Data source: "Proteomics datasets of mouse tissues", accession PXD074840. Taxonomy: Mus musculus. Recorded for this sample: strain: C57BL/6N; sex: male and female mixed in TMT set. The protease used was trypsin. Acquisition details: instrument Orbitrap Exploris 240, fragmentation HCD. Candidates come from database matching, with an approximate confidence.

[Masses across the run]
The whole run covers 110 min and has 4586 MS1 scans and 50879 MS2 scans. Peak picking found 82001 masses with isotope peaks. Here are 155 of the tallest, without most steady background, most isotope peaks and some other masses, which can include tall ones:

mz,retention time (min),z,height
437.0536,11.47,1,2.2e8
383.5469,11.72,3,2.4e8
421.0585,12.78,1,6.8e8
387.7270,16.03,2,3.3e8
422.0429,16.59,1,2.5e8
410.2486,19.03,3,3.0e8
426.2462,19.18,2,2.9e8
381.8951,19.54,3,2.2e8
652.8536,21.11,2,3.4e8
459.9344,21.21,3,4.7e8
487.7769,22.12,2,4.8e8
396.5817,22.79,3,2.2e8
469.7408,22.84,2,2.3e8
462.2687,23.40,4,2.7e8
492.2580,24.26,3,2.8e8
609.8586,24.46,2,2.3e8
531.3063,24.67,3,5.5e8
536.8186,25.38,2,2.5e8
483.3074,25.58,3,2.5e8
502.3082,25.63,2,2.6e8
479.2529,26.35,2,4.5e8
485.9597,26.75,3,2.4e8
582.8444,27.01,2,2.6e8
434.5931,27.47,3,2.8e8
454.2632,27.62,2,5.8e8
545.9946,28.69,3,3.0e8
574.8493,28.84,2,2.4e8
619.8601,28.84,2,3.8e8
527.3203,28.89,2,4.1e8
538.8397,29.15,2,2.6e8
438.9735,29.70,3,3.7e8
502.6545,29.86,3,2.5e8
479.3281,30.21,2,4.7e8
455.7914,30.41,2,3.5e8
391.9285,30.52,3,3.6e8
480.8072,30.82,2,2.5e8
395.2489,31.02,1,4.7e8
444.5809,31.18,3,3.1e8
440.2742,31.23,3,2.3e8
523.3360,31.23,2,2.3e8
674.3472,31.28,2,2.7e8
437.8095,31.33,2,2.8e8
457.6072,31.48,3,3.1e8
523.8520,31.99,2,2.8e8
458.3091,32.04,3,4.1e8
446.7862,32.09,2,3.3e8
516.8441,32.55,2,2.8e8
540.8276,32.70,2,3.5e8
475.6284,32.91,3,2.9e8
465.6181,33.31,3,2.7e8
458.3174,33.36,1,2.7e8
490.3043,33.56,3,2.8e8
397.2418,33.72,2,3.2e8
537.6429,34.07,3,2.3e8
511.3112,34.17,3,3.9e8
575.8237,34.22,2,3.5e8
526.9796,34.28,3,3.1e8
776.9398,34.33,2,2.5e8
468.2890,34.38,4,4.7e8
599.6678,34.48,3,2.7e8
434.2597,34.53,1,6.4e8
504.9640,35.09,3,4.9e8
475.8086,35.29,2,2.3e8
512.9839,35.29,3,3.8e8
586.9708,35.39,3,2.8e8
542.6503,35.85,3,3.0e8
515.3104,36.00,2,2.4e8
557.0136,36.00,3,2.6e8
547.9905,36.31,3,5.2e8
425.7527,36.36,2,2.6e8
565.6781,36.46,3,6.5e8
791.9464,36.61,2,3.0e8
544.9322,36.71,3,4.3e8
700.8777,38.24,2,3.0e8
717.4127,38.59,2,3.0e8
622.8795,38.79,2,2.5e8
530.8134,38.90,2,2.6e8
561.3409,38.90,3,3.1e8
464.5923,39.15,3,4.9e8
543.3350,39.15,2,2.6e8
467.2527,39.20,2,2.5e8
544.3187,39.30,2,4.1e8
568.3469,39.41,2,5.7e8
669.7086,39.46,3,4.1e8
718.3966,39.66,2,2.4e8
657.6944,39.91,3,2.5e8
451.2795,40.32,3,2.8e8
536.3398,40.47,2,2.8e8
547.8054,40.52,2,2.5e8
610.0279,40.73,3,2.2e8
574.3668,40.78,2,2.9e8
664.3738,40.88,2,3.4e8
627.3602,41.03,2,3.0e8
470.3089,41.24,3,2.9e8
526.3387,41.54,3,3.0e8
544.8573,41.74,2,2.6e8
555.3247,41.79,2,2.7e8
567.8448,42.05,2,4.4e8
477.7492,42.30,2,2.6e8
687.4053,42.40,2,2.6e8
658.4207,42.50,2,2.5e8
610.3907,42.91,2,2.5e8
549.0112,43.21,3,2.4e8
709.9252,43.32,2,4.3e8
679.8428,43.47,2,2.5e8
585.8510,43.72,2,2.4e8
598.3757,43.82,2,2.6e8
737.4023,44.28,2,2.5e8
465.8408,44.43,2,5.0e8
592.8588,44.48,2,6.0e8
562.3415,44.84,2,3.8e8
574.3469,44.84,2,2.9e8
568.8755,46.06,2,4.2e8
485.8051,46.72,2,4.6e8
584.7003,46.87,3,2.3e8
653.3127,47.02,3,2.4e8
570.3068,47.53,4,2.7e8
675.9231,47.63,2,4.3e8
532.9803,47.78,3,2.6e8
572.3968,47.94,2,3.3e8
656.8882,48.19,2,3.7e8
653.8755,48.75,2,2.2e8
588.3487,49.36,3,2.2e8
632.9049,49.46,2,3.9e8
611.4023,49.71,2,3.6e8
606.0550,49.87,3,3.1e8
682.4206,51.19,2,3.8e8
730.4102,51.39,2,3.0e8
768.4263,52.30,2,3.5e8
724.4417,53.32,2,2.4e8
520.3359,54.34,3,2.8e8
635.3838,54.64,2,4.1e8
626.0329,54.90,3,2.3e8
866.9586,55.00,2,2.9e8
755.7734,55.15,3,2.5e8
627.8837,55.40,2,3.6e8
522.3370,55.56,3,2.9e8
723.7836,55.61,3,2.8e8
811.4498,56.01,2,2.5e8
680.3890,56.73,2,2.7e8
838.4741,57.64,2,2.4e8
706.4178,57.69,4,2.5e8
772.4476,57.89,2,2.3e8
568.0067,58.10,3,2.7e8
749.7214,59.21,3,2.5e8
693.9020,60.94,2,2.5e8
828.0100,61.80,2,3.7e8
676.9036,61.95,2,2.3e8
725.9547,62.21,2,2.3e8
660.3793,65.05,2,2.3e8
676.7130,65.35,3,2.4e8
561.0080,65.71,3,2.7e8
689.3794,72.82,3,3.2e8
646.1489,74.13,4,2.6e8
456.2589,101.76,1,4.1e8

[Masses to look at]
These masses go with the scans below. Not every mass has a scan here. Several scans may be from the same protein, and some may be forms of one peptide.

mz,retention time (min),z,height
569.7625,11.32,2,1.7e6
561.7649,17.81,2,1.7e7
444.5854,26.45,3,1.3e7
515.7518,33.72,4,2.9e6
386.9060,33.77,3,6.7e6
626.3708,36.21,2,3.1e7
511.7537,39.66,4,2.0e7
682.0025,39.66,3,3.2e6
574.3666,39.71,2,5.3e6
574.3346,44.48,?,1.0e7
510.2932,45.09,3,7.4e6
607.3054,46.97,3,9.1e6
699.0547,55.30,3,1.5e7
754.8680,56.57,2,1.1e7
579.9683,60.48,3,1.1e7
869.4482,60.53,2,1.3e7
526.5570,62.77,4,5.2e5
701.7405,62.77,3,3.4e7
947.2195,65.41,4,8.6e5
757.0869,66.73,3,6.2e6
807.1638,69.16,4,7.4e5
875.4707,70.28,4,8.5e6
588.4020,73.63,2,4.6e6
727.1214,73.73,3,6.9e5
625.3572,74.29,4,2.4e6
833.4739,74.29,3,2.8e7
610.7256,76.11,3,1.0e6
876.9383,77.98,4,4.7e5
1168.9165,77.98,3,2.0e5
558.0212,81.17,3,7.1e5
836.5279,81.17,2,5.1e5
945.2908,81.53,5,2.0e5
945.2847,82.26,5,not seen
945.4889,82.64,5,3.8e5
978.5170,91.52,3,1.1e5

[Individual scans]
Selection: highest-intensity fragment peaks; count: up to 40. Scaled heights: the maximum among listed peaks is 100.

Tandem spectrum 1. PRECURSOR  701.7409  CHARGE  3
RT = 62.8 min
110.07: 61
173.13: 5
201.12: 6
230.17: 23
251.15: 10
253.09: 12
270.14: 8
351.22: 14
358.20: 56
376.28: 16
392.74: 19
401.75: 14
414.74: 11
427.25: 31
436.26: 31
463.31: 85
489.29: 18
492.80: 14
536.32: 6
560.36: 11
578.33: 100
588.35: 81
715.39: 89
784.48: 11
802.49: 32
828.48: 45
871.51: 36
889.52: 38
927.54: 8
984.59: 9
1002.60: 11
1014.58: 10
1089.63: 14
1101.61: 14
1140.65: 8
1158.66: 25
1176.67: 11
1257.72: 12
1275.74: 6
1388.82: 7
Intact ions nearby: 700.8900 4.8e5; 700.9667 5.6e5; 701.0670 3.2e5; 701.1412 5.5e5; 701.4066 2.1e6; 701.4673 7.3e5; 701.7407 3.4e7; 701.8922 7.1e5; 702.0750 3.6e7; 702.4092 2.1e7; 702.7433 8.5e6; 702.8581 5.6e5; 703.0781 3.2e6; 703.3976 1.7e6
Peak assignments: y1 = 376.28, y2 = 463.31, y3 = 578.33, y4 = 715.39, y4²⁺ = 358.20, y5 = 828.48, y5²⁺ = 414.74, y6 = 927.54, y7 = 1014.58, y8 = 1101.61, b3 = 489.29, b4 = 588.35, b6 = 802.49, b7 = 889.52, b8 = 1002.60, b9 = 1089.63, b10 = 1176.67, b11 = 1275.74, b12 = 1388.82, b6-H2O = 784.48, b7-H2O = 871.51, b8-H2O = 984.59, b10-H2O = 1158.66, b11-H2O = 1257.72, a4 = 560.36, int. TV-CO = 173.13, int. TV = 201.12, int. LH = 251.15, int. HD = 253.09, H immonium = 110.07, intact tag = 230.17
Possible peptides: {"(tmt)-GTTVITSLSSVLHDSK(tmt)": 0.99}

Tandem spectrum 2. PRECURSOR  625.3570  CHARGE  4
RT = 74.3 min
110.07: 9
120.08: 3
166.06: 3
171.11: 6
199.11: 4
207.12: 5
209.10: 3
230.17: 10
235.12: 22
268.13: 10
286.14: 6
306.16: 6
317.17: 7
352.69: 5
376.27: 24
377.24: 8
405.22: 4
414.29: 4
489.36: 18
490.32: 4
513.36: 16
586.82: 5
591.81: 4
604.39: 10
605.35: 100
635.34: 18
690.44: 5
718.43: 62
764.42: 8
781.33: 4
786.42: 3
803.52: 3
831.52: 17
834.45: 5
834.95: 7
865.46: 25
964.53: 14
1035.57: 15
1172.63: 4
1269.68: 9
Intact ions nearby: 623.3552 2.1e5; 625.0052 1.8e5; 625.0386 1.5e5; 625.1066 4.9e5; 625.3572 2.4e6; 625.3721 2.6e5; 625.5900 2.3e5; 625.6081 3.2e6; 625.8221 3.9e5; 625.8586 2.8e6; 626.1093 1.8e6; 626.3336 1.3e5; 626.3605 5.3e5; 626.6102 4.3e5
Peak assignments: y1 = 376.27, y2 = 489.36, y3 = 604.39, y4 = 764.42, y5 = 865.46, y6 = 964.53, y7 = 1035.57, y8 = 1172.63, y8²⁺ = 586.82, y9 = 1269.68, y9²⁺ = 635.34, y13²⁺ = 834.45, b1 = 377.24, b2 = 490.32, b3 = 605.35, b4 = 718.43, b5 = 831.52, a4 = 690.44, a5 = 803.52, int. AV = 171.11, int. PT = 199.11, int. PH-CO = 207.12, int. HA = 209.10, int. PH = 235.12, int. PTS-H2O = 268.13, int. PTS = 286.14, int. PHA = 306.16, int. PHAV = 405.22, H immonium = 110.07, F immonium = 120.08, intact tag = 230.17, y13²⁺ M+1 = 834.95
Possible peptides: {"(tmt)-FIDLLPTSLPHAVTC(cam)DIK(tmt)": 0.99}

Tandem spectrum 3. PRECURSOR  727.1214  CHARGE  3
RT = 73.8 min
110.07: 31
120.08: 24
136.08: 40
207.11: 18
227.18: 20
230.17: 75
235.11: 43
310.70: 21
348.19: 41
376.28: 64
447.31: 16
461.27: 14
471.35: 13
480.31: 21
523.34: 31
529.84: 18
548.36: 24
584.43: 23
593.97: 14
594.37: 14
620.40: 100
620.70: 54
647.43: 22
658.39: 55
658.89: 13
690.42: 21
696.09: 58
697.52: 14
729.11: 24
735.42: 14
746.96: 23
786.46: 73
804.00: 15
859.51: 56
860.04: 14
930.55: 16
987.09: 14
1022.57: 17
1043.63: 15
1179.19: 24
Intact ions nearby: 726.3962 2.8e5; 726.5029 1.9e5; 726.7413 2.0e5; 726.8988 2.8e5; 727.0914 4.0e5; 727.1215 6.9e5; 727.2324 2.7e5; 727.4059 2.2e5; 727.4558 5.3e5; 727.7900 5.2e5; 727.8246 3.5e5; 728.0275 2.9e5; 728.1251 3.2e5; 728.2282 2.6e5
Peak assignments: y1 = 376.28, y2 = 447.31, y3 = 548.36, y4 = 647.43, y6 = 859.51, y7 = 1022.57, y8²⁺ = 690.42, y9²⁺ = 746.96, y11²⁺ = 860.04, b2 = 235.11, b3 = 348.19, b4 = 461.27, a2 = 207.11, int. LLK(tmt) = 584.43, int. LLLK(tmt) = 697.52, Y immonium = 136.08, intact tag = 230.17
Possible peptides: {"YALLLLLK(tmt)YPDVTAK(tmt)": 0.99}

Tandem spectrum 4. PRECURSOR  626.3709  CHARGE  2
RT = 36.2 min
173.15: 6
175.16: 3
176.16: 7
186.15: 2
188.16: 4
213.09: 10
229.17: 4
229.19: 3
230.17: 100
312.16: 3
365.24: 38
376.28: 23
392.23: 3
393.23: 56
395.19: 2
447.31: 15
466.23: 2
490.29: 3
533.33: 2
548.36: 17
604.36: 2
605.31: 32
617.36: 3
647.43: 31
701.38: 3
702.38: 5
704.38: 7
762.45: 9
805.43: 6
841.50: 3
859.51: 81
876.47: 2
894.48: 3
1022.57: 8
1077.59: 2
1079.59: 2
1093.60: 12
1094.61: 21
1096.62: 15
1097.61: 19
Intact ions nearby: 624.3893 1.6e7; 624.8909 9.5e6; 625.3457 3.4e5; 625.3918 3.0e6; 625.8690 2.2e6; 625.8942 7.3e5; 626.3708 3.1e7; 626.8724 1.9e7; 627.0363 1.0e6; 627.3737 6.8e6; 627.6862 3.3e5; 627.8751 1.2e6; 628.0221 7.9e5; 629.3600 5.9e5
Against scan 3, this peptide measures about 927.62 Da lighter. The peaks in common include that scan's y1, y2, y3, y4 and y6.
Peak assignments: y1 = 376.28, y2 = 447.31, y3 = 548.36, y4 = 647.43, y5 = 762.45, y6 = 859.51, b1 = 393.23, b2 = 490.29, b3 = 605.31, b4 = 704.38, b5 = 805.43, b6 = 876.47, y6-H2O = 841.50, a1 = 365.24, precursor-H2O²⁺ = 617.36, int. PD = 213.09, int. PDV = 312.16, intact tag = 230.17
Possible peptides: {"(tmt)-YPDVTAK(tmt)": 0.99}

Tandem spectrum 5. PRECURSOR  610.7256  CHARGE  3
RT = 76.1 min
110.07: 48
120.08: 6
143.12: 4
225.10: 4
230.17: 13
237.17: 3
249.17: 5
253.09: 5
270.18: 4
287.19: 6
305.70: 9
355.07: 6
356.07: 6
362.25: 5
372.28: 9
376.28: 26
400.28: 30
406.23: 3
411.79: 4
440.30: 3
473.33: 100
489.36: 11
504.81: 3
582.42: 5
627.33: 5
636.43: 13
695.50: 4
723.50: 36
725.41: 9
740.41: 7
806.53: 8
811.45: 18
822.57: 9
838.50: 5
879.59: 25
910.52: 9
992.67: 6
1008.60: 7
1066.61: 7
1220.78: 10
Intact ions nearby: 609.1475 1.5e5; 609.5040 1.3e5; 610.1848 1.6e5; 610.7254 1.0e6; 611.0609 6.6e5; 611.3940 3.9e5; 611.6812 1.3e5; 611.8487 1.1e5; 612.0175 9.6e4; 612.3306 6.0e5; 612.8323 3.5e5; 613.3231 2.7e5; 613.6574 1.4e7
Peak assignments: y1 = 376.28, y2 = 473.33, y2²⁺ = 237.17, y3²⁺ = 305.70, y4 = 725.41, y5 = 838.50, y7 = 1008.60, y7²⁺ = 504.81, b1 = 287.19, b2 = 400.28, b5 = 723.50, b6 = 822.57, b7 = 879.59, b8 = 992.67, b10 = 1220.78, a2 = 372.28, a5 = 695.50, int. DH-CO = 225.10, int. DH = 253.09, int. LVG = 270.18, H immonium = 110.07, intact tag = 230.17
Possible peptides: {"(tmt)-GIPILVGLLDHPK(tmt)": 0.99}

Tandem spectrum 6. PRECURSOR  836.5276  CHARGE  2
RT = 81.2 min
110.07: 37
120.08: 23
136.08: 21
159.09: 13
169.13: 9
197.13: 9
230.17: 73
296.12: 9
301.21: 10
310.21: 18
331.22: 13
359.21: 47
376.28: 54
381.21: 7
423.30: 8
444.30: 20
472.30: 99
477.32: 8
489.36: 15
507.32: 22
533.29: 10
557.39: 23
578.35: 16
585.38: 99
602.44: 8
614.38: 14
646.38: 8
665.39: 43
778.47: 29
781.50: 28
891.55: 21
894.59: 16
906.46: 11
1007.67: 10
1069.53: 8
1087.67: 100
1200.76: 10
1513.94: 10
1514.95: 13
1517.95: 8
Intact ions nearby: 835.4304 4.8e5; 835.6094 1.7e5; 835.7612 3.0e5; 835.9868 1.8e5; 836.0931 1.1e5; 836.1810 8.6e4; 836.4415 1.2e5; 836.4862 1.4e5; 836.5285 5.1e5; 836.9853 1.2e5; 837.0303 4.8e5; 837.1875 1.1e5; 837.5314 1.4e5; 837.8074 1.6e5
Peak assignments: y1 = 376.28, y2 = 507.32, y3 = 578.35, y4 = 665.39, y5 = 778.47, y6 = 891.55, y8 = 1087.67, y9 = 1200.76, b1 = 359.21, b2 = 472.30, b3 = 585.38, b5 = 781.50, b6 = 894.59, b7 = 1007.67, a1 = 331.22, a2 = 444.30, a3 = 557.39, int. PV-CO = 169.13, int. PV = 197.13, int. LPV = 310.21, int. LLPV = 423.30, intact tag = 230.17
Possible peptides: {"(tmt)-ELLPVLISAMK(tmt)": 0.99}
Another precursor seems to contribute: (tmt)-AMTLMEYLIK(tmt), charge 2, m/z 835.99; its peaks: y2 = 489.36, b3 = 533.29, y3 = 602.44, b4 = 646.38, b6 = 906.46, b7 = 1069.53

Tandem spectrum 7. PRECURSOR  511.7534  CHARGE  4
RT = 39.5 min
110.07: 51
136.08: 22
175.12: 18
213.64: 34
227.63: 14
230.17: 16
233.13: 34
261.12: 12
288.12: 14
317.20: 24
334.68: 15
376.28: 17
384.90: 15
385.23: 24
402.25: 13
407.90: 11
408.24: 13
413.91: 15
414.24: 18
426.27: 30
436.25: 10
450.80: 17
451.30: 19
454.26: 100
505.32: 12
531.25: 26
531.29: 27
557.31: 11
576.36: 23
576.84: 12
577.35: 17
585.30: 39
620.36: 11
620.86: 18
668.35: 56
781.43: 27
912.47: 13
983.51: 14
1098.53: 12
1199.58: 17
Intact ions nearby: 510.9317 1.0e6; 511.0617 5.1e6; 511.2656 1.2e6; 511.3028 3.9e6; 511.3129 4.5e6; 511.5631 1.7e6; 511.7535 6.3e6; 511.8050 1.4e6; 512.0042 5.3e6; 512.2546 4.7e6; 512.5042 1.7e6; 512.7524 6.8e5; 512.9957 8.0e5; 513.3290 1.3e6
Peak assignments: y1 = 175.12, y3 = 402.25, y4 = 531.29, y5 = 668.35, y5²⁺ = 334.68, y6 = 781.43, y7 = 912.47, y8 = 983.51, y9 = 1098.53, y10 = 1199.58, b1 = 317.20, b2 = 454.26, b2²⁺ = 227.63, b3 = 585.30, b7²⁺ = 531.25, b2-H2O = 436.25, a2 = 426.27, a3 = 557.31, int. PY-CO = 233.13, int. PY = 261.12, int. TDA = 288.12, H immonium = 110.07, Y immonium = 136.08, intact tag = 230.17
Possible peptides: {"(tmt)-SHMPYTDAMIHEVQR": 0.99}

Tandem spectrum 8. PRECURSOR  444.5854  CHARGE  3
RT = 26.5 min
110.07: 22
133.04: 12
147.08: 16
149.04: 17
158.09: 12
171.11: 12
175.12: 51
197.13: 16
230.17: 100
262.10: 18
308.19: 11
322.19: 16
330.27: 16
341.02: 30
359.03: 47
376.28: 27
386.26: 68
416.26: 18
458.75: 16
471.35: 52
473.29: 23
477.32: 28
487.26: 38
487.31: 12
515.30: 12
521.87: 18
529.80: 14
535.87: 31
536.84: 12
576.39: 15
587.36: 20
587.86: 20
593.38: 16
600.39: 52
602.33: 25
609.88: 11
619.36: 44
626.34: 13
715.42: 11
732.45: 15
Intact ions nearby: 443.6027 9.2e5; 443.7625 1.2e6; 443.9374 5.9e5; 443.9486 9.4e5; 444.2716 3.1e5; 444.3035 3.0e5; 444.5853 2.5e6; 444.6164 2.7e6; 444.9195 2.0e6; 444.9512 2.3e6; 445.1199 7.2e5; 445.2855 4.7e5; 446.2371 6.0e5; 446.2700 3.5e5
Peak assignments: y1 = 175.12, y4 = 416.26, y6 = 602.33, b6²⁺ = 458.75, b7²⁺ = 487.26, y1-NH3 = 158.09, C(cam) immonium = 133.04, intact tag = 230.17
Possible peptides: {"(tmt)-RAC(cam)IGEGLAR": 0.75, "(tmt)-RIC(cam)AGEGLAR": 0.10}
Different peptides fit this precursor.

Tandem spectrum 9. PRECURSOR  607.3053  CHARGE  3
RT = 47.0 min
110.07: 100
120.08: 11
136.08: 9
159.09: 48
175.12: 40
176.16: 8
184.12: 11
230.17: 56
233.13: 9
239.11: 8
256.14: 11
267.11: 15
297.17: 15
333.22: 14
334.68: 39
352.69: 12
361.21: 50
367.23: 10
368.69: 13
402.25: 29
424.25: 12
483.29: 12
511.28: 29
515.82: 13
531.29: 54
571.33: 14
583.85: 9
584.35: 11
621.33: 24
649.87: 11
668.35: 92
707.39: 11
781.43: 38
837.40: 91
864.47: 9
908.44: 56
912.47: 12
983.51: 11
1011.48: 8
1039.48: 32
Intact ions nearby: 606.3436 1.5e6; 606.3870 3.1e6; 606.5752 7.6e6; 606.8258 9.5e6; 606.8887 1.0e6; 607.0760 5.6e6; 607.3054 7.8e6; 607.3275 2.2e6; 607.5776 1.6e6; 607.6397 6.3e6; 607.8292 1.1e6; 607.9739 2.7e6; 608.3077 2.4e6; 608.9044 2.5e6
Relative to scan 7, the neutral mass is about 224.09 Da lighter. Recurring here: scan 7's y1, y3, y4, y5, y5²⁺, y6, y7 and y8. Moved by the same mass: scan 7's b3 to 361.21 (b1 here).
Peak assignments: y1 = 175.12, y3 = 402.25, y4 = 531.29, y5 = 668.35, y5²⁺ = 334.68, y6 = 781.43, y7 = 912.47, y8 = 983.51, b1 = 361.21, b3 = 621.33, b5 = 837.40, b6 = 908.44, b7 = 1039.48, a1 = 333.22, a7 = 1011.48, int. HE-CO = 239.11, int. HE = 267.11, H immonium = 110.07, Y immonium = 136.08, intact tag = 230.17
Possible peptides: {"(tmt)-MPYTDAMIHEVQR": 0.99}

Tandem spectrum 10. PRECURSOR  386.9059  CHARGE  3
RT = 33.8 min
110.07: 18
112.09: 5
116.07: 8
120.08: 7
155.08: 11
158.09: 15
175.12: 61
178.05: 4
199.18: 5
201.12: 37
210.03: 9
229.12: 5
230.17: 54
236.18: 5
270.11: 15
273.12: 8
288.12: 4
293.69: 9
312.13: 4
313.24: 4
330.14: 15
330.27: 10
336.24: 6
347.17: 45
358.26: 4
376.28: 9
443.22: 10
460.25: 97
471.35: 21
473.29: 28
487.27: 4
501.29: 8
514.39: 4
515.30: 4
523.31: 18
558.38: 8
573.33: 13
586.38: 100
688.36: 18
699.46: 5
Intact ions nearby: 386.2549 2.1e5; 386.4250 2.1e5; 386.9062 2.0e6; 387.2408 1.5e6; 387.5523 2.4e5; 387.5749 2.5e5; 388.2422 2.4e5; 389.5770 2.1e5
Peak assignments: y1 = 175.12, y4 = 460.25, y5 = 573.33, b4 = 586.38, b5 = 699.46, y1-NH3 = 158.09, y4-NH3 = 443.22, a4 = 558.38, int. LD-CO = 201.12, int. LD = 229.12, R-NH3 immonium = 112.09, intact tag = 230.17
Possible peptides: {"(tmt)-LTAALDGLR": 0.90}

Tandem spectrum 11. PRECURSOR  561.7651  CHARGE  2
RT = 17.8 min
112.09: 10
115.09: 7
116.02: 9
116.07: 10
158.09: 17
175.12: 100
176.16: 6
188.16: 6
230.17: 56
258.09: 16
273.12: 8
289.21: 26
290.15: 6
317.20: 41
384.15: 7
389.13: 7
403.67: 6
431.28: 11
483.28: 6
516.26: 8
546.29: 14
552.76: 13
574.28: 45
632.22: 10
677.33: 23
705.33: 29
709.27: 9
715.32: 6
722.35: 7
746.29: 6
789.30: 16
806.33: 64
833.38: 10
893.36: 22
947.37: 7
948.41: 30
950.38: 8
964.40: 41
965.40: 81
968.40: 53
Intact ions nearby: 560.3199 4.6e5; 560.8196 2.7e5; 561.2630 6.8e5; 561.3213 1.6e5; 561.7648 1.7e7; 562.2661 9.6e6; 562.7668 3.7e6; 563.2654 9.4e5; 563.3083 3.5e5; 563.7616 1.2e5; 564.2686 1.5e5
Peak assignments: y1 = 175.12, y2 = 290.15, y5 = 709.27, y6 = 806.33, y6²⁺ = 403.67, b1 = 317.20, b3 = 574.28, b4 = 705.33, b5 = 833.38, b6 = 948.41, y1-NH3 = 158.09, y2-NH3 = 273.12, y6-NH3 = 789.30, a1 = 289.21, a3 = 546.29, a4 = 677.33, precursor-H2O²⁺ = 552.76, int. PC(cam) = 258.09, int. PC(cam)M = 389.13, int. PC(cam)MQD = 632.22, R-NH3 immonium = 112.09, intact tag = 230.17
Possible peptides: {"(tmt)-SPC(cam)MQDR": 0.99}

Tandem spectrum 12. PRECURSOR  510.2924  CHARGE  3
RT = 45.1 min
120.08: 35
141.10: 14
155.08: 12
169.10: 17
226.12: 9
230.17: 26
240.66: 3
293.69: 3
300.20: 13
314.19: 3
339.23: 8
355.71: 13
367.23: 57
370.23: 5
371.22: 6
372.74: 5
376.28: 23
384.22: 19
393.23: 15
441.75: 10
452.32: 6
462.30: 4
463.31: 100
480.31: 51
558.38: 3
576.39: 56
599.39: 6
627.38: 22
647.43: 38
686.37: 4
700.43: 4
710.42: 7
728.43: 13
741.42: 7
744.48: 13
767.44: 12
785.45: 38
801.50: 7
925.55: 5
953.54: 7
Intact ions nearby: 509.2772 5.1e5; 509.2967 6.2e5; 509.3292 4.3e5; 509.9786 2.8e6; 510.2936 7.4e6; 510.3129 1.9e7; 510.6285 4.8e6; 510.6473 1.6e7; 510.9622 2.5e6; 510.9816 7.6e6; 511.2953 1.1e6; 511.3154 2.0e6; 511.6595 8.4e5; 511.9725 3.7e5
Peak assignments: y5²⁺ = 293.69, intact tag = 230.17
Possible peptides: {"(tmt)-VQEEIDRVVGR": 0.60}
Another precursor seems to contribute: (tmt)-HLFTGPALSK(tmt), charge 3, m/z 510.31; its peaks: y1 = 376.28, y2 = 463.31, b2 = 480.31, y3 = 576.39, b3 = 627.38, y4 = 647.43, b4 = 728.43, y5 = 744.48, b5 = 785.45, y6 = 801.50, b7 = 953.54

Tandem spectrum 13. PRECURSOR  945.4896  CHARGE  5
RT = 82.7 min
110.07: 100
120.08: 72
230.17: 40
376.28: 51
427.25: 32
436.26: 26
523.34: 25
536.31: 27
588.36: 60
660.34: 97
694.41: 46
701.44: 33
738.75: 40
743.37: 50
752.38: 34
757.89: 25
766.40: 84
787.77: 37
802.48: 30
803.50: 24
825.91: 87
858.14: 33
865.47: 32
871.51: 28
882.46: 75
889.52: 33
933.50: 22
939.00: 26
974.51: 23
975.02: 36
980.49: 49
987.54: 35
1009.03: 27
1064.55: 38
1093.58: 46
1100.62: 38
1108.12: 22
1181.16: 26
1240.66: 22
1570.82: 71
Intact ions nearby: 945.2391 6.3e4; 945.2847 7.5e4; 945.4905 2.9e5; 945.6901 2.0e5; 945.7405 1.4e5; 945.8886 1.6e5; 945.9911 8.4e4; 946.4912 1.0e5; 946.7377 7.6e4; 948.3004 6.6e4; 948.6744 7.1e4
Peak assignments: y1 = 376.28, y2 = 523.34, y4 = 694.41, y6 = 865.47, y7 = 980.49, y8 = 1093.58, y9 = 1240.66, y12²⁺ = 766.40, b4 = 588.36, b5 = 701.44, b6 = 802.48, b7 = 889.52, b17³⁺ = 738.75, b18²⁺ = 1181.16, b18³⁺ = 787.77, b20³⁺ = 858.14, b22³⁺ = 933.50, b25³⁺ = 1064.55, y12-NH3²⁺ = 757.89, b7-H2O = 871.51, H immonium = 110.07, F immonium = 120.08, intact tag = 230.17
Possible peptides: {"(tmt)-GTTVITSLSSVLHDSK(tmt)EFPNPEMFDPGHFLN(deam)GNGNFK(tmt) picked at isotope +1": 0.75, "(tmt)-GTTVITSLSSVLHDSK(tmt)EFPNPEMFDPGHFLNGN(deam)GNFK(tmt) picked at isotope +1": 0.10}

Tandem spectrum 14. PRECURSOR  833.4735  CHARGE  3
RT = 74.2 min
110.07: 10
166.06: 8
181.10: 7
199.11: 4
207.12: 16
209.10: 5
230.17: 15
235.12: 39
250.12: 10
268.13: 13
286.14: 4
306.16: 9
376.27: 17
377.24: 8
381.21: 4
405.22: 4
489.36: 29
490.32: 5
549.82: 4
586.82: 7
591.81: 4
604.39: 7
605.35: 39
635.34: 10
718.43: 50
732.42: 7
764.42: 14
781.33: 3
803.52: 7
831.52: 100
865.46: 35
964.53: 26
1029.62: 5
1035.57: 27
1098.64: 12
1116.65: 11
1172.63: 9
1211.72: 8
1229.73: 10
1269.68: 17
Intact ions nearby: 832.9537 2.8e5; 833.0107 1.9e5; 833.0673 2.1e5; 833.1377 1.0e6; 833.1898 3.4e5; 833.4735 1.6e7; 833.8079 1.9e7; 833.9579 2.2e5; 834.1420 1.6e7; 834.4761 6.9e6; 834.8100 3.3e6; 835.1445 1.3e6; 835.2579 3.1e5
The same neutral mass as scan 2, at another charge and at about the same time. Recurring here: scan 2's y4, y5, y6, y7, y8, y8²⁺, y9 and y9²⁺.
Peak assignments: y1 = 376.27, y2 = 489.36, y3 = 604.39, y4 = 764.42, y5 = 865.46, y6 = 964.53, y7 = 1035.57, y8 = 1172.63, y8²⁺ = 586.82, y9 = 1269.68, y9²⁺ = 635.34, b1 = 377.24, b2 = 490.32, b3 = 605.35, b4 = 718.43, b5 = 831.52, b7 = 1029.62, b8 = 1116.65, b9 = 1229.73, b11²⁺ = 732.42, b8-H2O = 1098.64, b9-H2O = 1211.72, a5 = 803.52, int. PT-H2O = 181.10, int. PT = 199.11, int. PH-CO = 207.12, int. HA = 209.10, int. PH = 235.12, int. PTS-H2O = 268.13, int. PTS = 286.14, int. PHA = 306.16, int. PHAV = 405.22, H immonium = 110.07, intact tag = 230.17
Possible peptides: {"(tmt)-FIDLLPTSLPHAVTC(cam)DIK(tmt)": 0.99}

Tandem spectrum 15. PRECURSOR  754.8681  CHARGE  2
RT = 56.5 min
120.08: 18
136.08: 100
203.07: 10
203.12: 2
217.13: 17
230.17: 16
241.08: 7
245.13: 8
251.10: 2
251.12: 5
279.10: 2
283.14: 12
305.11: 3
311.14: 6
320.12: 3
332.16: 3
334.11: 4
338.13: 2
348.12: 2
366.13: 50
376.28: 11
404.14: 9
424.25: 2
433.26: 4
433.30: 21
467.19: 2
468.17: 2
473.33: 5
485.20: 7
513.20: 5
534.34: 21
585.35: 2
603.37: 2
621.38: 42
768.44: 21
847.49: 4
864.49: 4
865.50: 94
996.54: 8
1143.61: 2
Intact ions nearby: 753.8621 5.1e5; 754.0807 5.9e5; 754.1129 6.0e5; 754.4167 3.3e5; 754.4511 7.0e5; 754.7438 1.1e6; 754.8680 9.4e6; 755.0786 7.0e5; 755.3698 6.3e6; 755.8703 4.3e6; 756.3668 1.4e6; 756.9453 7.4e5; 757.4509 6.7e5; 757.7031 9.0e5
Peak assignments: y1 = 376.28, y2 = 433.30, y3 = 534.34, y4 = 621.38, y5 = 768.44, y6 = 865.50, y6²⁺ = 433.26, y7 = 996.54, y8 = 1143.61, b2 = 203.07, b3 = 366.13, b4 = 513.20, y4-H2O = 603.37, y6-H2O = 847.49, y6-H2O²⁺ = 424.25, b3-H2O = 348.12, a3 = 338.13, a4 = 485.20, int. PF-CO = 217.13, int. PF = 245.13, int. DY-CO = 251.10, int. DY = 279.10, int. YF-CO = 283.14, int. YF = 311.14, int. PFS = 332.16, F immonium = 120.08, Y immonium = 136.08, intact tag = 230.17
Possible peptides: {"SDYFMPFSTGK(tmt)": 0.99}

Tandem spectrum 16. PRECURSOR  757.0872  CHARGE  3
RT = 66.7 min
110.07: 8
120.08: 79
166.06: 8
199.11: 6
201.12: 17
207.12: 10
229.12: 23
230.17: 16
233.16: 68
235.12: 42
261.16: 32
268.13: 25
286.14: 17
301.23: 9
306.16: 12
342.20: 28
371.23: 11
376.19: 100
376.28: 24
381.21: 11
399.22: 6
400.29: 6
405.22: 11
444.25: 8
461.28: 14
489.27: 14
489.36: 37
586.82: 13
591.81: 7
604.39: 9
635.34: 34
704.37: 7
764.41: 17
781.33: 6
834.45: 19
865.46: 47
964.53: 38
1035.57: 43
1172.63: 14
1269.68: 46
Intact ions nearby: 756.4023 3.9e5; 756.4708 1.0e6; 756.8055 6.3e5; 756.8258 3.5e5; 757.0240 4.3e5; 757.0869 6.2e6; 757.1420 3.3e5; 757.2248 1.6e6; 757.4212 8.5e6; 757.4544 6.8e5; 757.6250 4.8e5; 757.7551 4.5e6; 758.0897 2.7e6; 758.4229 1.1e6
Against scan 14, this peptide measures about 229.16 Da lighter. Shared peaks include that scan's y4, y5, y6, y7, y8, y8²⁺, y9 and y9²⁺. Shifted by that mass: scan 14's b2 to 261.16, b3 to 376.19, b4 to 489.27.
Peak assignments: y1 = 376.28, y2 = 489.36, y3 = 604.39, y4 = 764.41, y5 = 865.46, y6 = 964.53, y7 = 1035.57, y8 = 1172.63, y8²⁺ = 586.82, y9 = 1269.68, y9²⁺ = 635.34, y13²⁺ = 834.45, b2 = 261.16, b3 = 376.19, b4 = 489.27, a2 = 233.16, a4 = 461.28, int. PT = 199.11, int. SL = 201.12, int. PH-CO = 207.12, int. ID = 229.12, int. PH = 235.12, int. PTS-H2O = 268.13, int. PTS = 286.14, int. PHA = 306.16, int. IDL = 342.20, int. LPTS = 399.22, int. PHAV = 405.22, H immonium = 110.07, F immonium = 120.08, intact tag = 230.17
Possible peptides: {"FIDLLPTSLPHAVTC(cam)DIK(tmt)": 0.99}

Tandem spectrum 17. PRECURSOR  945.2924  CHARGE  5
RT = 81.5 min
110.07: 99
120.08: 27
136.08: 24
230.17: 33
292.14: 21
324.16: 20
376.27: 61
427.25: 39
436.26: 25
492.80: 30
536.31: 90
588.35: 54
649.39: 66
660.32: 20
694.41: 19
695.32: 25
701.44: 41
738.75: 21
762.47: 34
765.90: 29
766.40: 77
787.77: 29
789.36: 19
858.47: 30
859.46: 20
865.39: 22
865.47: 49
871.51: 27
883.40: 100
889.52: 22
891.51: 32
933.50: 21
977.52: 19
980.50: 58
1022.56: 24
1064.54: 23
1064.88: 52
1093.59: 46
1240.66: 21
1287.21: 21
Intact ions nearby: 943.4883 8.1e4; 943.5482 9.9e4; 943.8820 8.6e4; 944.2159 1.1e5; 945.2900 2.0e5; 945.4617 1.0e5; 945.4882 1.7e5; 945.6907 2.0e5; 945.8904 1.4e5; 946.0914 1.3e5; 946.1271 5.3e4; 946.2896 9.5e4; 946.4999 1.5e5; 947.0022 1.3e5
Against scan 1, this peptide measures about 2619.22 Da heavier. The peaks in common include that scan's b4, b7 and y1.
Peak assignments: y1 = 376.27, y4 = 694.41, y6 = 865.47, y7 = 980.50, y8 = 1093.59, y12²⁺ = 766.40, b4 = 588.35, b5 = 701.44, b7 = 889.52, b17³⁺ = 738.75, b18³⁺ = 787.77, b22³⁺ = 933.50, b25³⁺ = 1064.54, b7-H2O = 871.51, int. PGH = 292.14, H immonium = 110.07, F immonium = 120.08, intact tag = 230.17, b25³⁺ M+1 = 1064.88
Possible peptides: {"(tmt)-GTTVITSLSSVLHDSK(tmt)EFPNPEMFDPGHFLN(deam)GNGNFK(tmt)": 0.85}

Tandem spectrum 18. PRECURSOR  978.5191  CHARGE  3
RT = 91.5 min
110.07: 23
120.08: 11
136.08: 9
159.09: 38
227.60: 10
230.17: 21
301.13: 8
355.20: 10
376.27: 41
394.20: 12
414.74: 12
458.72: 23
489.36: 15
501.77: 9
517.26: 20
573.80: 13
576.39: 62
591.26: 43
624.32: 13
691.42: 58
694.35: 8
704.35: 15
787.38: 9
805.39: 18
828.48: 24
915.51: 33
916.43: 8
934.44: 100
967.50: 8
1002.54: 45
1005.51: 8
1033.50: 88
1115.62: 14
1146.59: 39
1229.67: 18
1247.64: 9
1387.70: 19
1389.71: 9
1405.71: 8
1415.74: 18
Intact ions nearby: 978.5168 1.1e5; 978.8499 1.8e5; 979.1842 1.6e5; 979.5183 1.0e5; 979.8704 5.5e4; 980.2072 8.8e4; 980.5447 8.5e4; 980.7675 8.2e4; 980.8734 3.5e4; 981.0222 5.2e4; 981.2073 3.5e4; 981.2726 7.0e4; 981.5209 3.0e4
Peak assignments: y1 = 376.27, y2 = 489.36, y3 = 576.39, y4 = 691.42, y5 = 828.48, y5²⁺ = 414.74, y6 = 915.51, y7 = 1002.54, y7²⁺ = 501.77, y8 = 1115.62, y9 = 1229.67, y10 = 1415.74, b3 = 591.26, b4 = 704.35, b5 = 805.39, b6 = 934.44, b7 = 1033.50, b8 = 1146.59, b9 = 1247.64, b11 = 1405.71, b5-H2O = 787.38, b6-H2O = 916.43, b11-H2O = 1387.70, a7 = 1005.51, int. WN = 301.13, H immonium = 110.07, W immonium = 159.09, intact tag = 230.17
Possible peptides: {"(tmt)-DMDLTEVITGTLWNLSSHDSIK(tmt)": 0.99}

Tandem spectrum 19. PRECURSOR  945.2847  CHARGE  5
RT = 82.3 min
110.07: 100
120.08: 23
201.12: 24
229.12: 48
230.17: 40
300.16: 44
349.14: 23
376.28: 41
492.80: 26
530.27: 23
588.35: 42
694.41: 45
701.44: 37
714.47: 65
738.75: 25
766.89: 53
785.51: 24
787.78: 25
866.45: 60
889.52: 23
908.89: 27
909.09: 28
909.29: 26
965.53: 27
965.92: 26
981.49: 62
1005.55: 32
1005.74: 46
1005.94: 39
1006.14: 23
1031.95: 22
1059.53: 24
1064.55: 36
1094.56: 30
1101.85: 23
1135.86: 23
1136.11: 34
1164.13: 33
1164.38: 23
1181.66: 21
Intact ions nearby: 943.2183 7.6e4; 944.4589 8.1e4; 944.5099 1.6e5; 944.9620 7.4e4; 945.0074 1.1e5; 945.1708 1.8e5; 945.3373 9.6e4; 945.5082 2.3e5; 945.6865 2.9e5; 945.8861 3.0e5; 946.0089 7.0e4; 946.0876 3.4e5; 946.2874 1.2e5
Same precursor as scan 17. A modification may sit on another residue here, which would move the fragments between the two sites. Shared peaks include scan 17's b4, b5, b7, b17³⁺, b18³⁺, b25³⁺, y1 and y4.
Peak assignments: y1 = 376.28, y4 = 694.41, y6 = 866.45, b4 = 588.35, b5 = 701.44, b7 = 889.52, b17³⁺ = 738.75, b18³⁺ = 787.78, b25³⁺ = 1064.55, H immonium = 110.07, F immonium = 120.08, intact tag = 230.17
Possible peptides: {"(tmt)-GTTVITSLSSVLHDSK(tmt)EFPNPEMFDPGHFLNGN(deam)GNFK(tmt)": 0.85}

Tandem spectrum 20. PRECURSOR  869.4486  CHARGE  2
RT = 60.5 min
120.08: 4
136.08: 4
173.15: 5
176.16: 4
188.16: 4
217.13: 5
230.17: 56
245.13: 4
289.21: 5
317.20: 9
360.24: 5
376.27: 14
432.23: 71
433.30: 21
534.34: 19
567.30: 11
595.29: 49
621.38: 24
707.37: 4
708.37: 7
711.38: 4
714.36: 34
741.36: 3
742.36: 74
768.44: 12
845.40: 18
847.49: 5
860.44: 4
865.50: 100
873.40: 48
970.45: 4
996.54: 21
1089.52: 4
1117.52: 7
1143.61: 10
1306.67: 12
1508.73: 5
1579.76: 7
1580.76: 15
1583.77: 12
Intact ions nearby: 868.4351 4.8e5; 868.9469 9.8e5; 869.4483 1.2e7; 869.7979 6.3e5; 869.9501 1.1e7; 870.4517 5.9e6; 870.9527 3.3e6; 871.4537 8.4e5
Compared with scan 15, the neutral mass is about 229.16 Da heavier. Shared peaks include scan 15's y1, y2, y3, y4, y5, y6, y7 and y8. Moved by the same mass: scan 15's b2 to 432.23, b3 to 595.29, b4 to 742.36.
Peak assignments: y1 = 376.27, y2 = 433.30, y3 = 534.34, y4 = 621.38, y5 = 768.44, y6 = 865.50, y7 = 996.54, y8 = 1143.61, y9 = 1306.67, b1 = 317.20, b2 = 432.23, b3 = 595.29, b4 = 742.36, b5 = 873.40, b6 = 970.45, b7 = 1117.52, y6-H2O = 847.49, a1 = 289.21, a3 = 567.30, a4 = 714.36, a5 = 845.40, a7 = 1089.52, precursor-H2O²⁺ = 860.44, int. PF-CO = 217.13, int. PF = 245.13, F immonium = 120.08, Y immonium = 136.08, intact tag = 230.17
Possible peptides: {"(tmt)-SDYFMPFSTGK(tmt)": 0.99}

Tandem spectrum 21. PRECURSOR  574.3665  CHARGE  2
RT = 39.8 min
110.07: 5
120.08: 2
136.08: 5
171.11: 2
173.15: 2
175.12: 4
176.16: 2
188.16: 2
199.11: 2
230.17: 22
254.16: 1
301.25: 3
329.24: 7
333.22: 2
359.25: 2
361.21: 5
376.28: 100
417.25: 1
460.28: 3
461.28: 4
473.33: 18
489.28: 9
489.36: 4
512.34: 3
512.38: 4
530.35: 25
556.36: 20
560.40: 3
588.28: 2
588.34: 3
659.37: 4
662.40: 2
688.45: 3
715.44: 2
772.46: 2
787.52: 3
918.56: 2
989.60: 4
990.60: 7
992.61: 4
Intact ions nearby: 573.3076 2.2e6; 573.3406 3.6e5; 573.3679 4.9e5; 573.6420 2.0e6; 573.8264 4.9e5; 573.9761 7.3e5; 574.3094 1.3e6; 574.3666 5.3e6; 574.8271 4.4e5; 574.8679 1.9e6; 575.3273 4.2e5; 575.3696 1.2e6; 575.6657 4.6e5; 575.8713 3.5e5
Peak assignments: y1 = 376.28, y3 = 560.40, y4 = 688.45, b3 = 460.28, b4 = 588.34, b6 = 772.46, y1-NH3 = 359.25, F immonium = 120.08, intact tag = 230.17
Possible peptides: {"FRRQLAK(tmt)": 0.50, "FRRQALK(tmt)": 0.25}
The peaks leave doubt about the order of one residue pair.

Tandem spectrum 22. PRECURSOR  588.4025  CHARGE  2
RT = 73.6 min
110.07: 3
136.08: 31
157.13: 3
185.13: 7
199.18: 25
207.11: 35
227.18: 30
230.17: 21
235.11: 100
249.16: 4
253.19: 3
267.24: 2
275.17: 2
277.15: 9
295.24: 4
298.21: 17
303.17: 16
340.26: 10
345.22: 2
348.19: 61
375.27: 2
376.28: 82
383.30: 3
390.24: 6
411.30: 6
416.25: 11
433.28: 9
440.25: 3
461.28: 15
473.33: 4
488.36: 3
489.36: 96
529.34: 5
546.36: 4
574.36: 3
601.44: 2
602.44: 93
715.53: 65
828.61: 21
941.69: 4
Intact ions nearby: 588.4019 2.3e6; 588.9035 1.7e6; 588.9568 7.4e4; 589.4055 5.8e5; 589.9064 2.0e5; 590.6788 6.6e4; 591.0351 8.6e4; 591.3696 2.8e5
Peak assignments: y1 = 376.28, y2 = 489.36, y3 = 602.44, y4 = 715.53, y5 = 828.61, y6 = 941.69, b2 = 235.11, b3 = 348.19, b4 = 461.28, b5 = 574.36, a2 = 207.11, a4 = 433.28, a5 = 546.36, int. AI-CO = 157.13, int. AI = 185.13, int. IL-CO = 199.18, int. IL = 227.18, int. AIL = 298.21, int. ILL = 340.26, int. AILL = 411.30, Y immonium = 136.08, intact tag = 230.17
Possible peptides: {"YAILLLLK(tmt)": 0.50, "YALLLLLK(tmt)": 0.50}
Mass alone cannot separate the I and L versions.

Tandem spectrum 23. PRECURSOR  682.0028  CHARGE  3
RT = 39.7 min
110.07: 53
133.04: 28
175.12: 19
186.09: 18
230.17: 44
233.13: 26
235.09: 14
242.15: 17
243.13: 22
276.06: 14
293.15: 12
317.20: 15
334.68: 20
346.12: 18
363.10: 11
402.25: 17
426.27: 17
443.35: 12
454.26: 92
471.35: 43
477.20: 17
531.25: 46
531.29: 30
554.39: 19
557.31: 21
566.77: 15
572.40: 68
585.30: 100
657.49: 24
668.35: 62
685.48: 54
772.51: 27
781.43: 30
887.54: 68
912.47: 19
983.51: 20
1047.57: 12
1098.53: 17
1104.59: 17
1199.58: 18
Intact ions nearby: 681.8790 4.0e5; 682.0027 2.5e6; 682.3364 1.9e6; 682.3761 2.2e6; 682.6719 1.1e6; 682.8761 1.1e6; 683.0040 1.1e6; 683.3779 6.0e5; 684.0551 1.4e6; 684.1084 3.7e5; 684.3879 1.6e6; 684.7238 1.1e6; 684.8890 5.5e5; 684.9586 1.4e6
The same neutral mass as scan 7, in a different charge state and at about the same time. Shared peaks include scan 7's y4, y5, y5²⁺, y6, y7, y8, y9 and y10.
Peak assignments: y1 = 175.12, y3 = 402.25, y4 = 531.29, y5 = 668.35, y5²⁺ = 334.68, y6 = 781.43, y7 = 912.47, y8 = 983.51, y9 = 1098.53, y10 = 1199.58, b1 = 317.20, b2 = 454.26, b3 = 585.30, b3²⁺ = 293.15, b7²⁺ = 531.25, b8²⁺ = 566.77, a2 = 426.27, a3 = 557.31, int. PYTD = 477.20, H immonium = 110.07, intact tag = 230.17
Possible peptides: {"(tmt)-SHMPYTDAMIHEVQR": 0.99}

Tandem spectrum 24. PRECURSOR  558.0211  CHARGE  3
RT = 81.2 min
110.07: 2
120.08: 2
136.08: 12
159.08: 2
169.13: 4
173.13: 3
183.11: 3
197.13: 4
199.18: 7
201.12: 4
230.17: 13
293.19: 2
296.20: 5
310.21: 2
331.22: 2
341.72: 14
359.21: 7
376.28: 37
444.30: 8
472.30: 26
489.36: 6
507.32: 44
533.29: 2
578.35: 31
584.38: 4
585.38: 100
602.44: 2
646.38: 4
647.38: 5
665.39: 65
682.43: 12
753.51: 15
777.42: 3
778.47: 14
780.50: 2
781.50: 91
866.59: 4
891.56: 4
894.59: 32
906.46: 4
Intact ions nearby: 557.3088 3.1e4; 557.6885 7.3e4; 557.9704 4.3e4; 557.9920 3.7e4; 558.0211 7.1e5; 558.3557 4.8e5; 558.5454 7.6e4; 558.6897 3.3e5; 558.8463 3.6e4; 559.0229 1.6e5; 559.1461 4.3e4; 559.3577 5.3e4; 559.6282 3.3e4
The same neutral mass as scan 6, in a different charge state and at about the same time. Recurring here: scan 6's b5, b6, y1, y2, y3, y4, y5 and y6.
Peak assignments: y1 = 376.28, y2 = 507.32, y3 = 578.35, y4 = 665.39, y5 = 778.47, y6 = 891.56, b1 = 359.21, b2 = 472.30, b3 = 585.38, b4 = 682.43, b5 = 781.50, b6 = 894.59, y4-H2O = 647.38, a1 = 331.22, a2 = 444.30, a5 = 753.51, a6 = 866.59, int. SA = 159.08, int. PV-CO = 169.13, int. IS-CO = 173.13, int. IS-H2O = 183.11, int. PV = 197.13, int. IS = 201.12, int. LPV = 310.21, intact tag = 230.17
Possible peptides: {"(tmt)-ELLPVLISAMK(tmt)": 0.99}

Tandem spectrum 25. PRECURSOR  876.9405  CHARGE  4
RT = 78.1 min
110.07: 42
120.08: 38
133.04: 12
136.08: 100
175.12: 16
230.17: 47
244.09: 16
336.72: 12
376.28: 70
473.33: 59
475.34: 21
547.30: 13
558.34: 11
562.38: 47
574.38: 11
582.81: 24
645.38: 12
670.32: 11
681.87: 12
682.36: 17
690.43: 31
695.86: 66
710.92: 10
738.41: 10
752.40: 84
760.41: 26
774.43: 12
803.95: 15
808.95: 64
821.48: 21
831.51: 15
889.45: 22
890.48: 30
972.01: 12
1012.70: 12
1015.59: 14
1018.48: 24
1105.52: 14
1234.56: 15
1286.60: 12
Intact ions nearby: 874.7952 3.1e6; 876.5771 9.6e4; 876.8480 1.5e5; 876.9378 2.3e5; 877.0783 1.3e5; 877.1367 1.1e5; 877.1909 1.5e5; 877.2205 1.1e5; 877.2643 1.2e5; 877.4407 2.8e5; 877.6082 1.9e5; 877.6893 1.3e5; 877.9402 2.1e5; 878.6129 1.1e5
Peak assignments: y1 = 376.28, y2 = 475.34, y3 = 562.38, y4 = 690.43, y5 = 821.48, b3 = 558.34, b4 = 645.38, b5 = 760.41, b6 = 889.45, b7 = 1018.48, b8 = 1105.52, b9 = 1234.56, y4-H2O²⁺ = 336.72, H immonium = 110.07, intact tag = 230.17
Possible peptides: {"(tmt)-TNISDEESEQATEMLVHNAQNLMQSVK(tmt)": 0.90}

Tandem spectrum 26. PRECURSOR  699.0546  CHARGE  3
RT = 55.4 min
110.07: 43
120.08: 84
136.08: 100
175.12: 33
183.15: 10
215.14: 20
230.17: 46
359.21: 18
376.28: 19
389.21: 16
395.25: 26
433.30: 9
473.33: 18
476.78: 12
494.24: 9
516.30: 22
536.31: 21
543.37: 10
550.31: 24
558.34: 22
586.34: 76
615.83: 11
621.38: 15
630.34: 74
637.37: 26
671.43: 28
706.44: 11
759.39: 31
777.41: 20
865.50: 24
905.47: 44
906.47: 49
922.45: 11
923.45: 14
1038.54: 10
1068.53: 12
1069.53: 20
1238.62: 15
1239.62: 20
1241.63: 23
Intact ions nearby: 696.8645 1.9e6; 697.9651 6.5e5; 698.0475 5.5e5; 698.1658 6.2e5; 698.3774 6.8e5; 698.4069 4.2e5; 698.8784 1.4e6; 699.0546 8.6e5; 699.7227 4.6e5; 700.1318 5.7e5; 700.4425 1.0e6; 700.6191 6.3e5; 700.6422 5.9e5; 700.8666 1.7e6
Against scan 20, this peptide measures about 357.26 Da heavier. Shared peaks include scan 20's y1, y2, y4 and y6.
Peak assignments: y1 = 376.28, y2 = 433.30, y4 = 621.38, y6 = 865.50, b3²⁺ = 395.25, b4²⁺ = 476.78, b5²⁺ = 550.31, b6²⁺ = 615.83, F immonium = 120.08, Y immonium = 136.08, intact tag = 230.17
Possible peptides: {"(tmt)-K(tmt)SDYFMPFSTGK(tmt)": 0.99}

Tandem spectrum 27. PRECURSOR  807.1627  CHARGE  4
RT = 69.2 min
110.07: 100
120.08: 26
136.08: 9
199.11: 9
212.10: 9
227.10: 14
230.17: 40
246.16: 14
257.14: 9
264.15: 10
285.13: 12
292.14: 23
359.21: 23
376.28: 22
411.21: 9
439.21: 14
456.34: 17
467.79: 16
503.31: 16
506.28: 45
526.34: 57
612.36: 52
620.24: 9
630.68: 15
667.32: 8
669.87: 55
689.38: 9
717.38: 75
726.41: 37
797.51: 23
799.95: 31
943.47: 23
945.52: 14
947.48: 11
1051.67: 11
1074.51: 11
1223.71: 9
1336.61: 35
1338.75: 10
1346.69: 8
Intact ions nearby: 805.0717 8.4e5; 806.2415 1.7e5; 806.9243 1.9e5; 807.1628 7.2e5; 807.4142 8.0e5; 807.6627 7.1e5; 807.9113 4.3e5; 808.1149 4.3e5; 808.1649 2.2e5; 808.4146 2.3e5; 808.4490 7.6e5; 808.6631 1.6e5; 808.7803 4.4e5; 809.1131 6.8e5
Peak assignments: y1 = 376.28, y5 = 1051.67, y5²⁺ = 526.34, y7 = 1223.71, y7²⁺ = 612.36, b1 = 359.21, b2 = 506.28, b4 = 717.38, b6 = 943.47, b7 = 1074.51, b9 = 1336.61, a4 = 689.38, int. PE-CO = 199.11, int. PN = 212.10, int. PE = 227.10, int. HF-CO = 257.14, int. HF = 285.13, int. PGH = 292.14, int. PGHF = 439.21, int. PEMFD = 620.24, H immonium = 110.07, F immonium = 120.08, intact tag = 230.17
Possible peptides: {"(tmt)-EFPNPEMFDPGHFLNGN(deam)GNFK(tmt)K(tmt) picked at isotope +1": 0.90}

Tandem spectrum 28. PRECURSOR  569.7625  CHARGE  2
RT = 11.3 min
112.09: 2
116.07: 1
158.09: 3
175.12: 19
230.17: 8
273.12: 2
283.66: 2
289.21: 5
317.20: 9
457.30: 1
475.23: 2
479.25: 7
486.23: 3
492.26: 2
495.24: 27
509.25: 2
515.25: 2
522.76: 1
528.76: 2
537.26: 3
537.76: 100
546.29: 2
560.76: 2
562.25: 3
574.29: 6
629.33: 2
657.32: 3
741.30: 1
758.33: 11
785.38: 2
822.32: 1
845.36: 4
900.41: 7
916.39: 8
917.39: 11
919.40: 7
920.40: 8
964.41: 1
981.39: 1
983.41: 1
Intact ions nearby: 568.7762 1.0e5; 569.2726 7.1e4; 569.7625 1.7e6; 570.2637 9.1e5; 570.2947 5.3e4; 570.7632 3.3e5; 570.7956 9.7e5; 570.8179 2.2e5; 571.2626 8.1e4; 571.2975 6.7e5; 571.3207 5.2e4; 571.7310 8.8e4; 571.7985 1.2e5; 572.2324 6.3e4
Compared with scan 11, the neutral mass is about 15.99 Da heavier. Shared peaks include scan 11's b1, b3 and y1. Moved by the same mass: that scan's b6 to 964.41, y6 to 822.32.
Peak assignments: y1 = 175.12, y6 = 822.32, b1 = 317.20, b3 = 574.29, b6 = 964.41, y1-NH3 = 158.09, y2-NH3 = 273.12, y6-CH4SO = 758.33, b4-CH4SO = 657.32, b5-CH4SO = 785.38, b6-CH4SO = 900.41, a1 = 289.21, a3 = 546.29, precursor-CH4SO²⁺ = 537.76, precursor-H2O²⁺ = 560.76, R-NH3 immonium = 112.09, intact tag = 230.17
Possible peptides: {"(tmt)-SPC(cam)M(ox)QDR": 0.95}

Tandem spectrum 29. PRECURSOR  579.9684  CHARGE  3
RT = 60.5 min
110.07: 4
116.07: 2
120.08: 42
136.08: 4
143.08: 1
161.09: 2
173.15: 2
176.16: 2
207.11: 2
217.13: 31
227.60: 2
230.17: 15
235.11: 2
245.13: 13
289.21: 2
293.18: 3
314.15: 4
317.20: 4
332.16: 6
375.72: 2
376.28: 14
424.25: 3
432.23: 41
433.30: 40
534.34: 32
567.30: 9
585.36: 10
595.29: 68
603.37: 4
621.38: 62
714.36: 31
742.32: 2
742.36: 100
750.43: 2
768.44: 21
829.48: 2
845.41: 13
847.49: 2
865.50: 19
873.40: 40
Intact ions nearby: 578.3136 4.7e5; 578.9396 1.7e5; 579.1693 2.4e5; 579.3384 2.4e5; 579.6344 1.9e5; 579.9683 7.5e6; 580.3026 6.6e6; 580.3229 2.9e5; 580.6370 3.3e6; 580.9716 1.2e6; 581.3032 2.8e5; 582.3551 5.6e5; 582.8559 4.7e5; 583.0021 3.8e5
Same neutral mass as scan 20, in a different charge state and at about the same time. The peaks in common include that scan's b4, b5, y1, y2, y3, y4, y5 and y6.
Peak assignments: y1 = 376.28, y2 = 433.30, y3 = 534.34, y4 = 621.38, y5 = 768.44, y6 = 865.50, b1 = 317.20, b2 = 432.23, b3 = 595.29, b4 = 742.36, b5 = 873.40, y4-H2O = 603.37, y5-H2O = 750.43, y5-H2O²⁺ = 375.72, y6-H2O = 847.49, y6-H2O²⁺ = 424.25, a1 = 289.21, a3 = 567.30, a4 = 714.36, a5 = 845.41, int. FS-CO = 207.11, int. PF-CO = 217.13, int. FS = 235.11, int. PF = 245.13, int. PFS-H2O = 314.15, int. PFS = 332.16, F immonium = 120.08, Y immonium = 136.08, intact tag = 230.17
Possible peptides: {"(tmt)-SDYFMPFSTGK(tmt)": 0.99}

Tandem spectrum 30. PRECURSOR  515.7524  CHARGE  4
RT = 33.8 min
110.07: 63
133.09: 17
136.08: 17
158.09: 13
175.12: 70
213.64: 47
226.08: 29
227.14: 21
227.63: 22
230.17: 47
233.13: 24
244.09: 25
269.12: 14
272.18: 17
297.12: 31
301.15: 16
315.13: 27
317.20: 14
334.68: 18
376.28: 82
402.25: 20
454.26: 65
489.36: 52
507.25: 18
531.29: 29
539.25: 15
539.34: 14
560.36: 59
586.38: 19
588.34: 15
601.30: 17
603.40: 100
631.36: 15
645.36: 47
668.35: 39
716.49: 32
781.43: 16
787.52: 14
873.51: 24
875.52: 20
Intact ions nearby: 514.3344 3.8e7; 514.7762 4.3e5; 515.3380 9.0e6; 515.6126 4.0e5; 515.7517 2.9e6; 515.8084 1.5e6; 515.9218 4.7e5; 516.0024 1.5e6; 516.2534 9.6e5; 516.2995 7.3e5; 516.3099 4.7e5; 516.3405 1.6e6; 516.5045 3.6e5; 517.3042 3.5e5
Relative to scan 23, this peptide measures about 15.99 Da heavier. The peaks in common include scan 23's b1, b2, y1, y3, y4, y5, y5²⁺ and y6. Moved by the same mass, divided by the ion's charge: scan 23's b3 to 601.30, b3²⁺ to 301.15, b7²⁺ to 539.25.
Peak assignments: y1 = 175.12, y3 = 402.25, y4 = 531.29, y5 = 668.35, y5²⁺ = 334.68, y6 = 781.43, b1 = 317.20, b2 = 454.26, b2²⁺ = 227.63, b3 = 601.30, b3²⁺ = 301.15, b7²⁺ = 539.25, y1-NH3 = 158.09, H immonium = 110.07, Y immonium = 136.08, intact tag = 230.17
Possible peptides: {"(tmt)-SHM(ox)PYTDAMIHEVQR": 0.99}

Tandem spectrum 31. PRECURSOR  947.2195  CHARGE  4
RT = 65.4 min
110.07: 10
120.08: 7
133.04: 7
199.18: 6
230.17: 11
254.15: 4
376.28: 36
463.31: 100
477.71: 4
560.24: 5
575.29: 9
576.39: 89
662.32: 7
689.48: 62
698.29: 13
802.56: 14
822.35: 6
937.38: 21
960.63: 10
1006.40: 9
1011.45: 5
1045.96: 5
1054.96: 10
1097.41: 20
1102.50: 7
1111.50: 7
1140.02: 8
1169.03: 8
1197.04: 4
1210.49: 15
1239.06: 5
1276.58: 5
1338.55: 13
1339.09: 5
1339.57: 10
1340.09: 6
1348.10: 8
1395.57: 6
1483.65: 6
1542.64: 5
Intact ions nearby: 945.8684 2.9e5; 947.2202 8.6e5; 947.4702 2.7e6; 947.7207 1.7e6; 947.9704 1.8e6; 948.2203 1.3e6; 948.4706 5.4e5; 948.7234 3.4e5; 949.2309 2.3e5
Peak assignments: y1 = 376.28, y2 = 463.31, y3 = 576.39, y4 = 689.48, y5 = 802.56, y7 = 960.63, b3 = 575.29, b4 = 662.32, b5 = 822.35, b6 = 937.38, b7 = 1097.41, b8 = 1210.49, b9 = 1338.55, b10 = 1395.57, b11 = 1542.64, b15²⁺ = 1011.45, b16²⁺ = 1054.96, b17²⁺ = 1111.50, b18²⁺ = 1140.02, b20²⁺ = 1197.04, b24²⁺ = 1348.10, b16-H2O²⁺ = 1045.96, b17-H2O²⁺ = 1102.50, b21-NH3²⁺ = 1239.06, b24-H2O²⁺ = 1339.09, b27-H2O²⁺ = 1483.65, H immonium = 110.07, F immonium = 120.08, C(cam) immonium = 133.04, intact tag = 230.17
Possible peptides: {"(tmt)-ESESC(cam)DC(cam)LQGFQLTHSLGGGTGSGMGTLLISK(tmt)": 0.99}

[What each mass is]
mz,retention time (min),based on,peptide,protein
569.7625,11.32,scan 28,(tmt)-SPC(cam)M(ox)QDR,Cyp2c29 (or a close relative)
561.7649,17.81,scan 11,(tmt)-SPC(cam)MQDR,Cyp2c29 (or a close relative)
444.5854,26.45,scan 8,(tmt)-RAC(cam)IGEGLAR (uncertain),-
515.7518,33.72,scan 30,(tmt)-SHM(ox)PYTDAMIHEVQR,Cyp2c29 (or a close relative)
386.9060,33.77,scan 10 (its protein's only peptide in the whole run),(tmt)-LTAALDGLR,Hdac10 (rests on one peptide)
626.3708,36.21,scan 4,(tmt)-YPDVTAK(tmt),Cyp2c29 (or a close relative)
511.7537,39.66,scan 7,(tmt)-SHMPYTDAMIHEVQR,Cyp2c29 (or a close relative)
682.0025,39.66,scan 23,(tmt)-SHMPYTDAMIHEVQR,Cyp2c29 (or a close relative)
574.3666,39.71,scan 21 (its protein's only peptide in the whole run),FRRQLAK(tmt) (uncertain),"Cblc, if the peptide is right (rests on one peptide)"
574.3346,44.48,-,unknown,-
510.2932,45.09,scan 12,(tmt)-VQEEIDRVVGR (uncertain),"Cyp2c29 (or a close relative), if the peptide is right"
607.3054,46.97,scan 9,(tmt)-MPYTDAMIHEVQR,Cyp2c29 (or a close relative)
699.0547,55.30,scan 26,(tmt)-K(tmt)SDYFMPFSTGK(tmt),Cyp2c29 (or a close relative)
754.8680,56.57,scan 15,SDYFMPFSTGK(tmt),Cyp2c29 (or a close relative)
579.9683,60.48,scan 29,(tmt)-SDYFMPFSTGK(tmt),Cyp2c29 (or a close relative)
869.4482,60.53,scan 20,(tmt)-SDYFMPFSTGK(tmt),Cyp2c29 (or a close relative)
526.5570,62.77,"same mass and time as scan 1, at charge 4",(tmt)-GTTVITSLSSVLHDSK(tmt),Cyp2c29
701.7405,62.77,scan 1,(tmt)-GTTVITSLSSVLHDSK(tmt),Cyp2c29
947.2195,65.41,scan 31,(tmt)-ESESC(cam)DC(cam)LQGFQLTHSLGGGTGSGMGTLLISK(tmt),Tubb2a (or a close relative)
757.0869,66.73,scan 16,FIDLLPTSLPHAVTC(cam)DIK(tmt),Cyp2c29
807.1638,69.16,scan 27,(tmt)-EFPNPEMFDPGHFLNGN(deam)GNFK(tmt)K(tmt) picked at isotope +1,Cyp2c29
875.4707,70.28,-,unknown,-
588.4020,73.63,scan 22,YAILLLLK(tmt) (I or L uncertain),Cyp2c29 (or a close relative)
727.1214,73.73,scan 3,YALLLLLK(tmt)YPDVTAK(tmt),Cyp2c29
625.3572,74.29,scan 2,(tmt)-FIDLLPTSLPHAVTC(cam)DIK(tmt),Cyp2c29
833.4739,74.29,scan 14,(tmt)-FIDLLPTSLPHAVTC(cam)DIK(tmt),Cyp2c29
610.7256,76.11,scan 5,(tmt)-GIPILVGLLDHPK(tmt),Ctnnd1
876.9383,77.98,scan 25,(tmt)-TNISDEESEQATEMLVHNAQNLMQSVK(tmt),Vcl
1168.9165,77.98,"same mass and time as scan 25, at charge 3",(tmt)-TNISDEESEQATEMLVHNAQNLMQSVK(tmt),Vcl
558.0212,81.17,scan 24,(tmt)-ELLPVLISAMK(tmt),Vcl
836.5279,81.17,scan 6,(tmt)-ELLPVLISAMK(tmt),Vcl
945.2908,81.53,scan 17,(tmt)-GTTVITSLSSVLHDSK(tmt)EFPNPEMFDPGHFLN(deam)GNGNFK(tmt),Cyp2c29
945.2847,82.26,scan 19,(tmt)-GTTVITSLSSVLHDSK(tmt)EFPNPEMFDPGHFLNGN(deam)GNFK(tmt),Cyp2c29
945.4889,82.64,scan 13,(tmt)-GTTVITSLSSVLHDSK(tmt)EFPNPEMFDPGHFLN(deam)GNGNFK(tmt) picked at isotope +1 (uncertain),Cyp2c29
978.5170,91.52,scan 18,(tmt)-DMDLTEVITGTLWNLSSHDSIK(tmt),Ctnnd1

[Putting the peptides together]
- Scans 1, 2, 3, 4, 7, 9, 11, 13, 14, 15, 16, 17, 19, 20, 22, 23, 26, 27, 28, 29 and 30: 12 peptides of Cytochrome P450 2C29 (Cyp2c29, Q64458). These scans cover residues 308-322, 336-375 and 384-432 of its 490 residues. 7 of the peptides could also come from a close relative. Scan 12 may belong here too.
- Scans 5 and 18: 2 peptides of Catenin delta-1 (Ctnnd1, P30999). These scans cover residues 409-421 and 465-486 of its 938 residues.
- Scans 6, 24 and 25: 2 peptides of Vinculin (Vcl, Q64727). These scans cover residues 200-210 and 1009-1035 of its 1066 residues.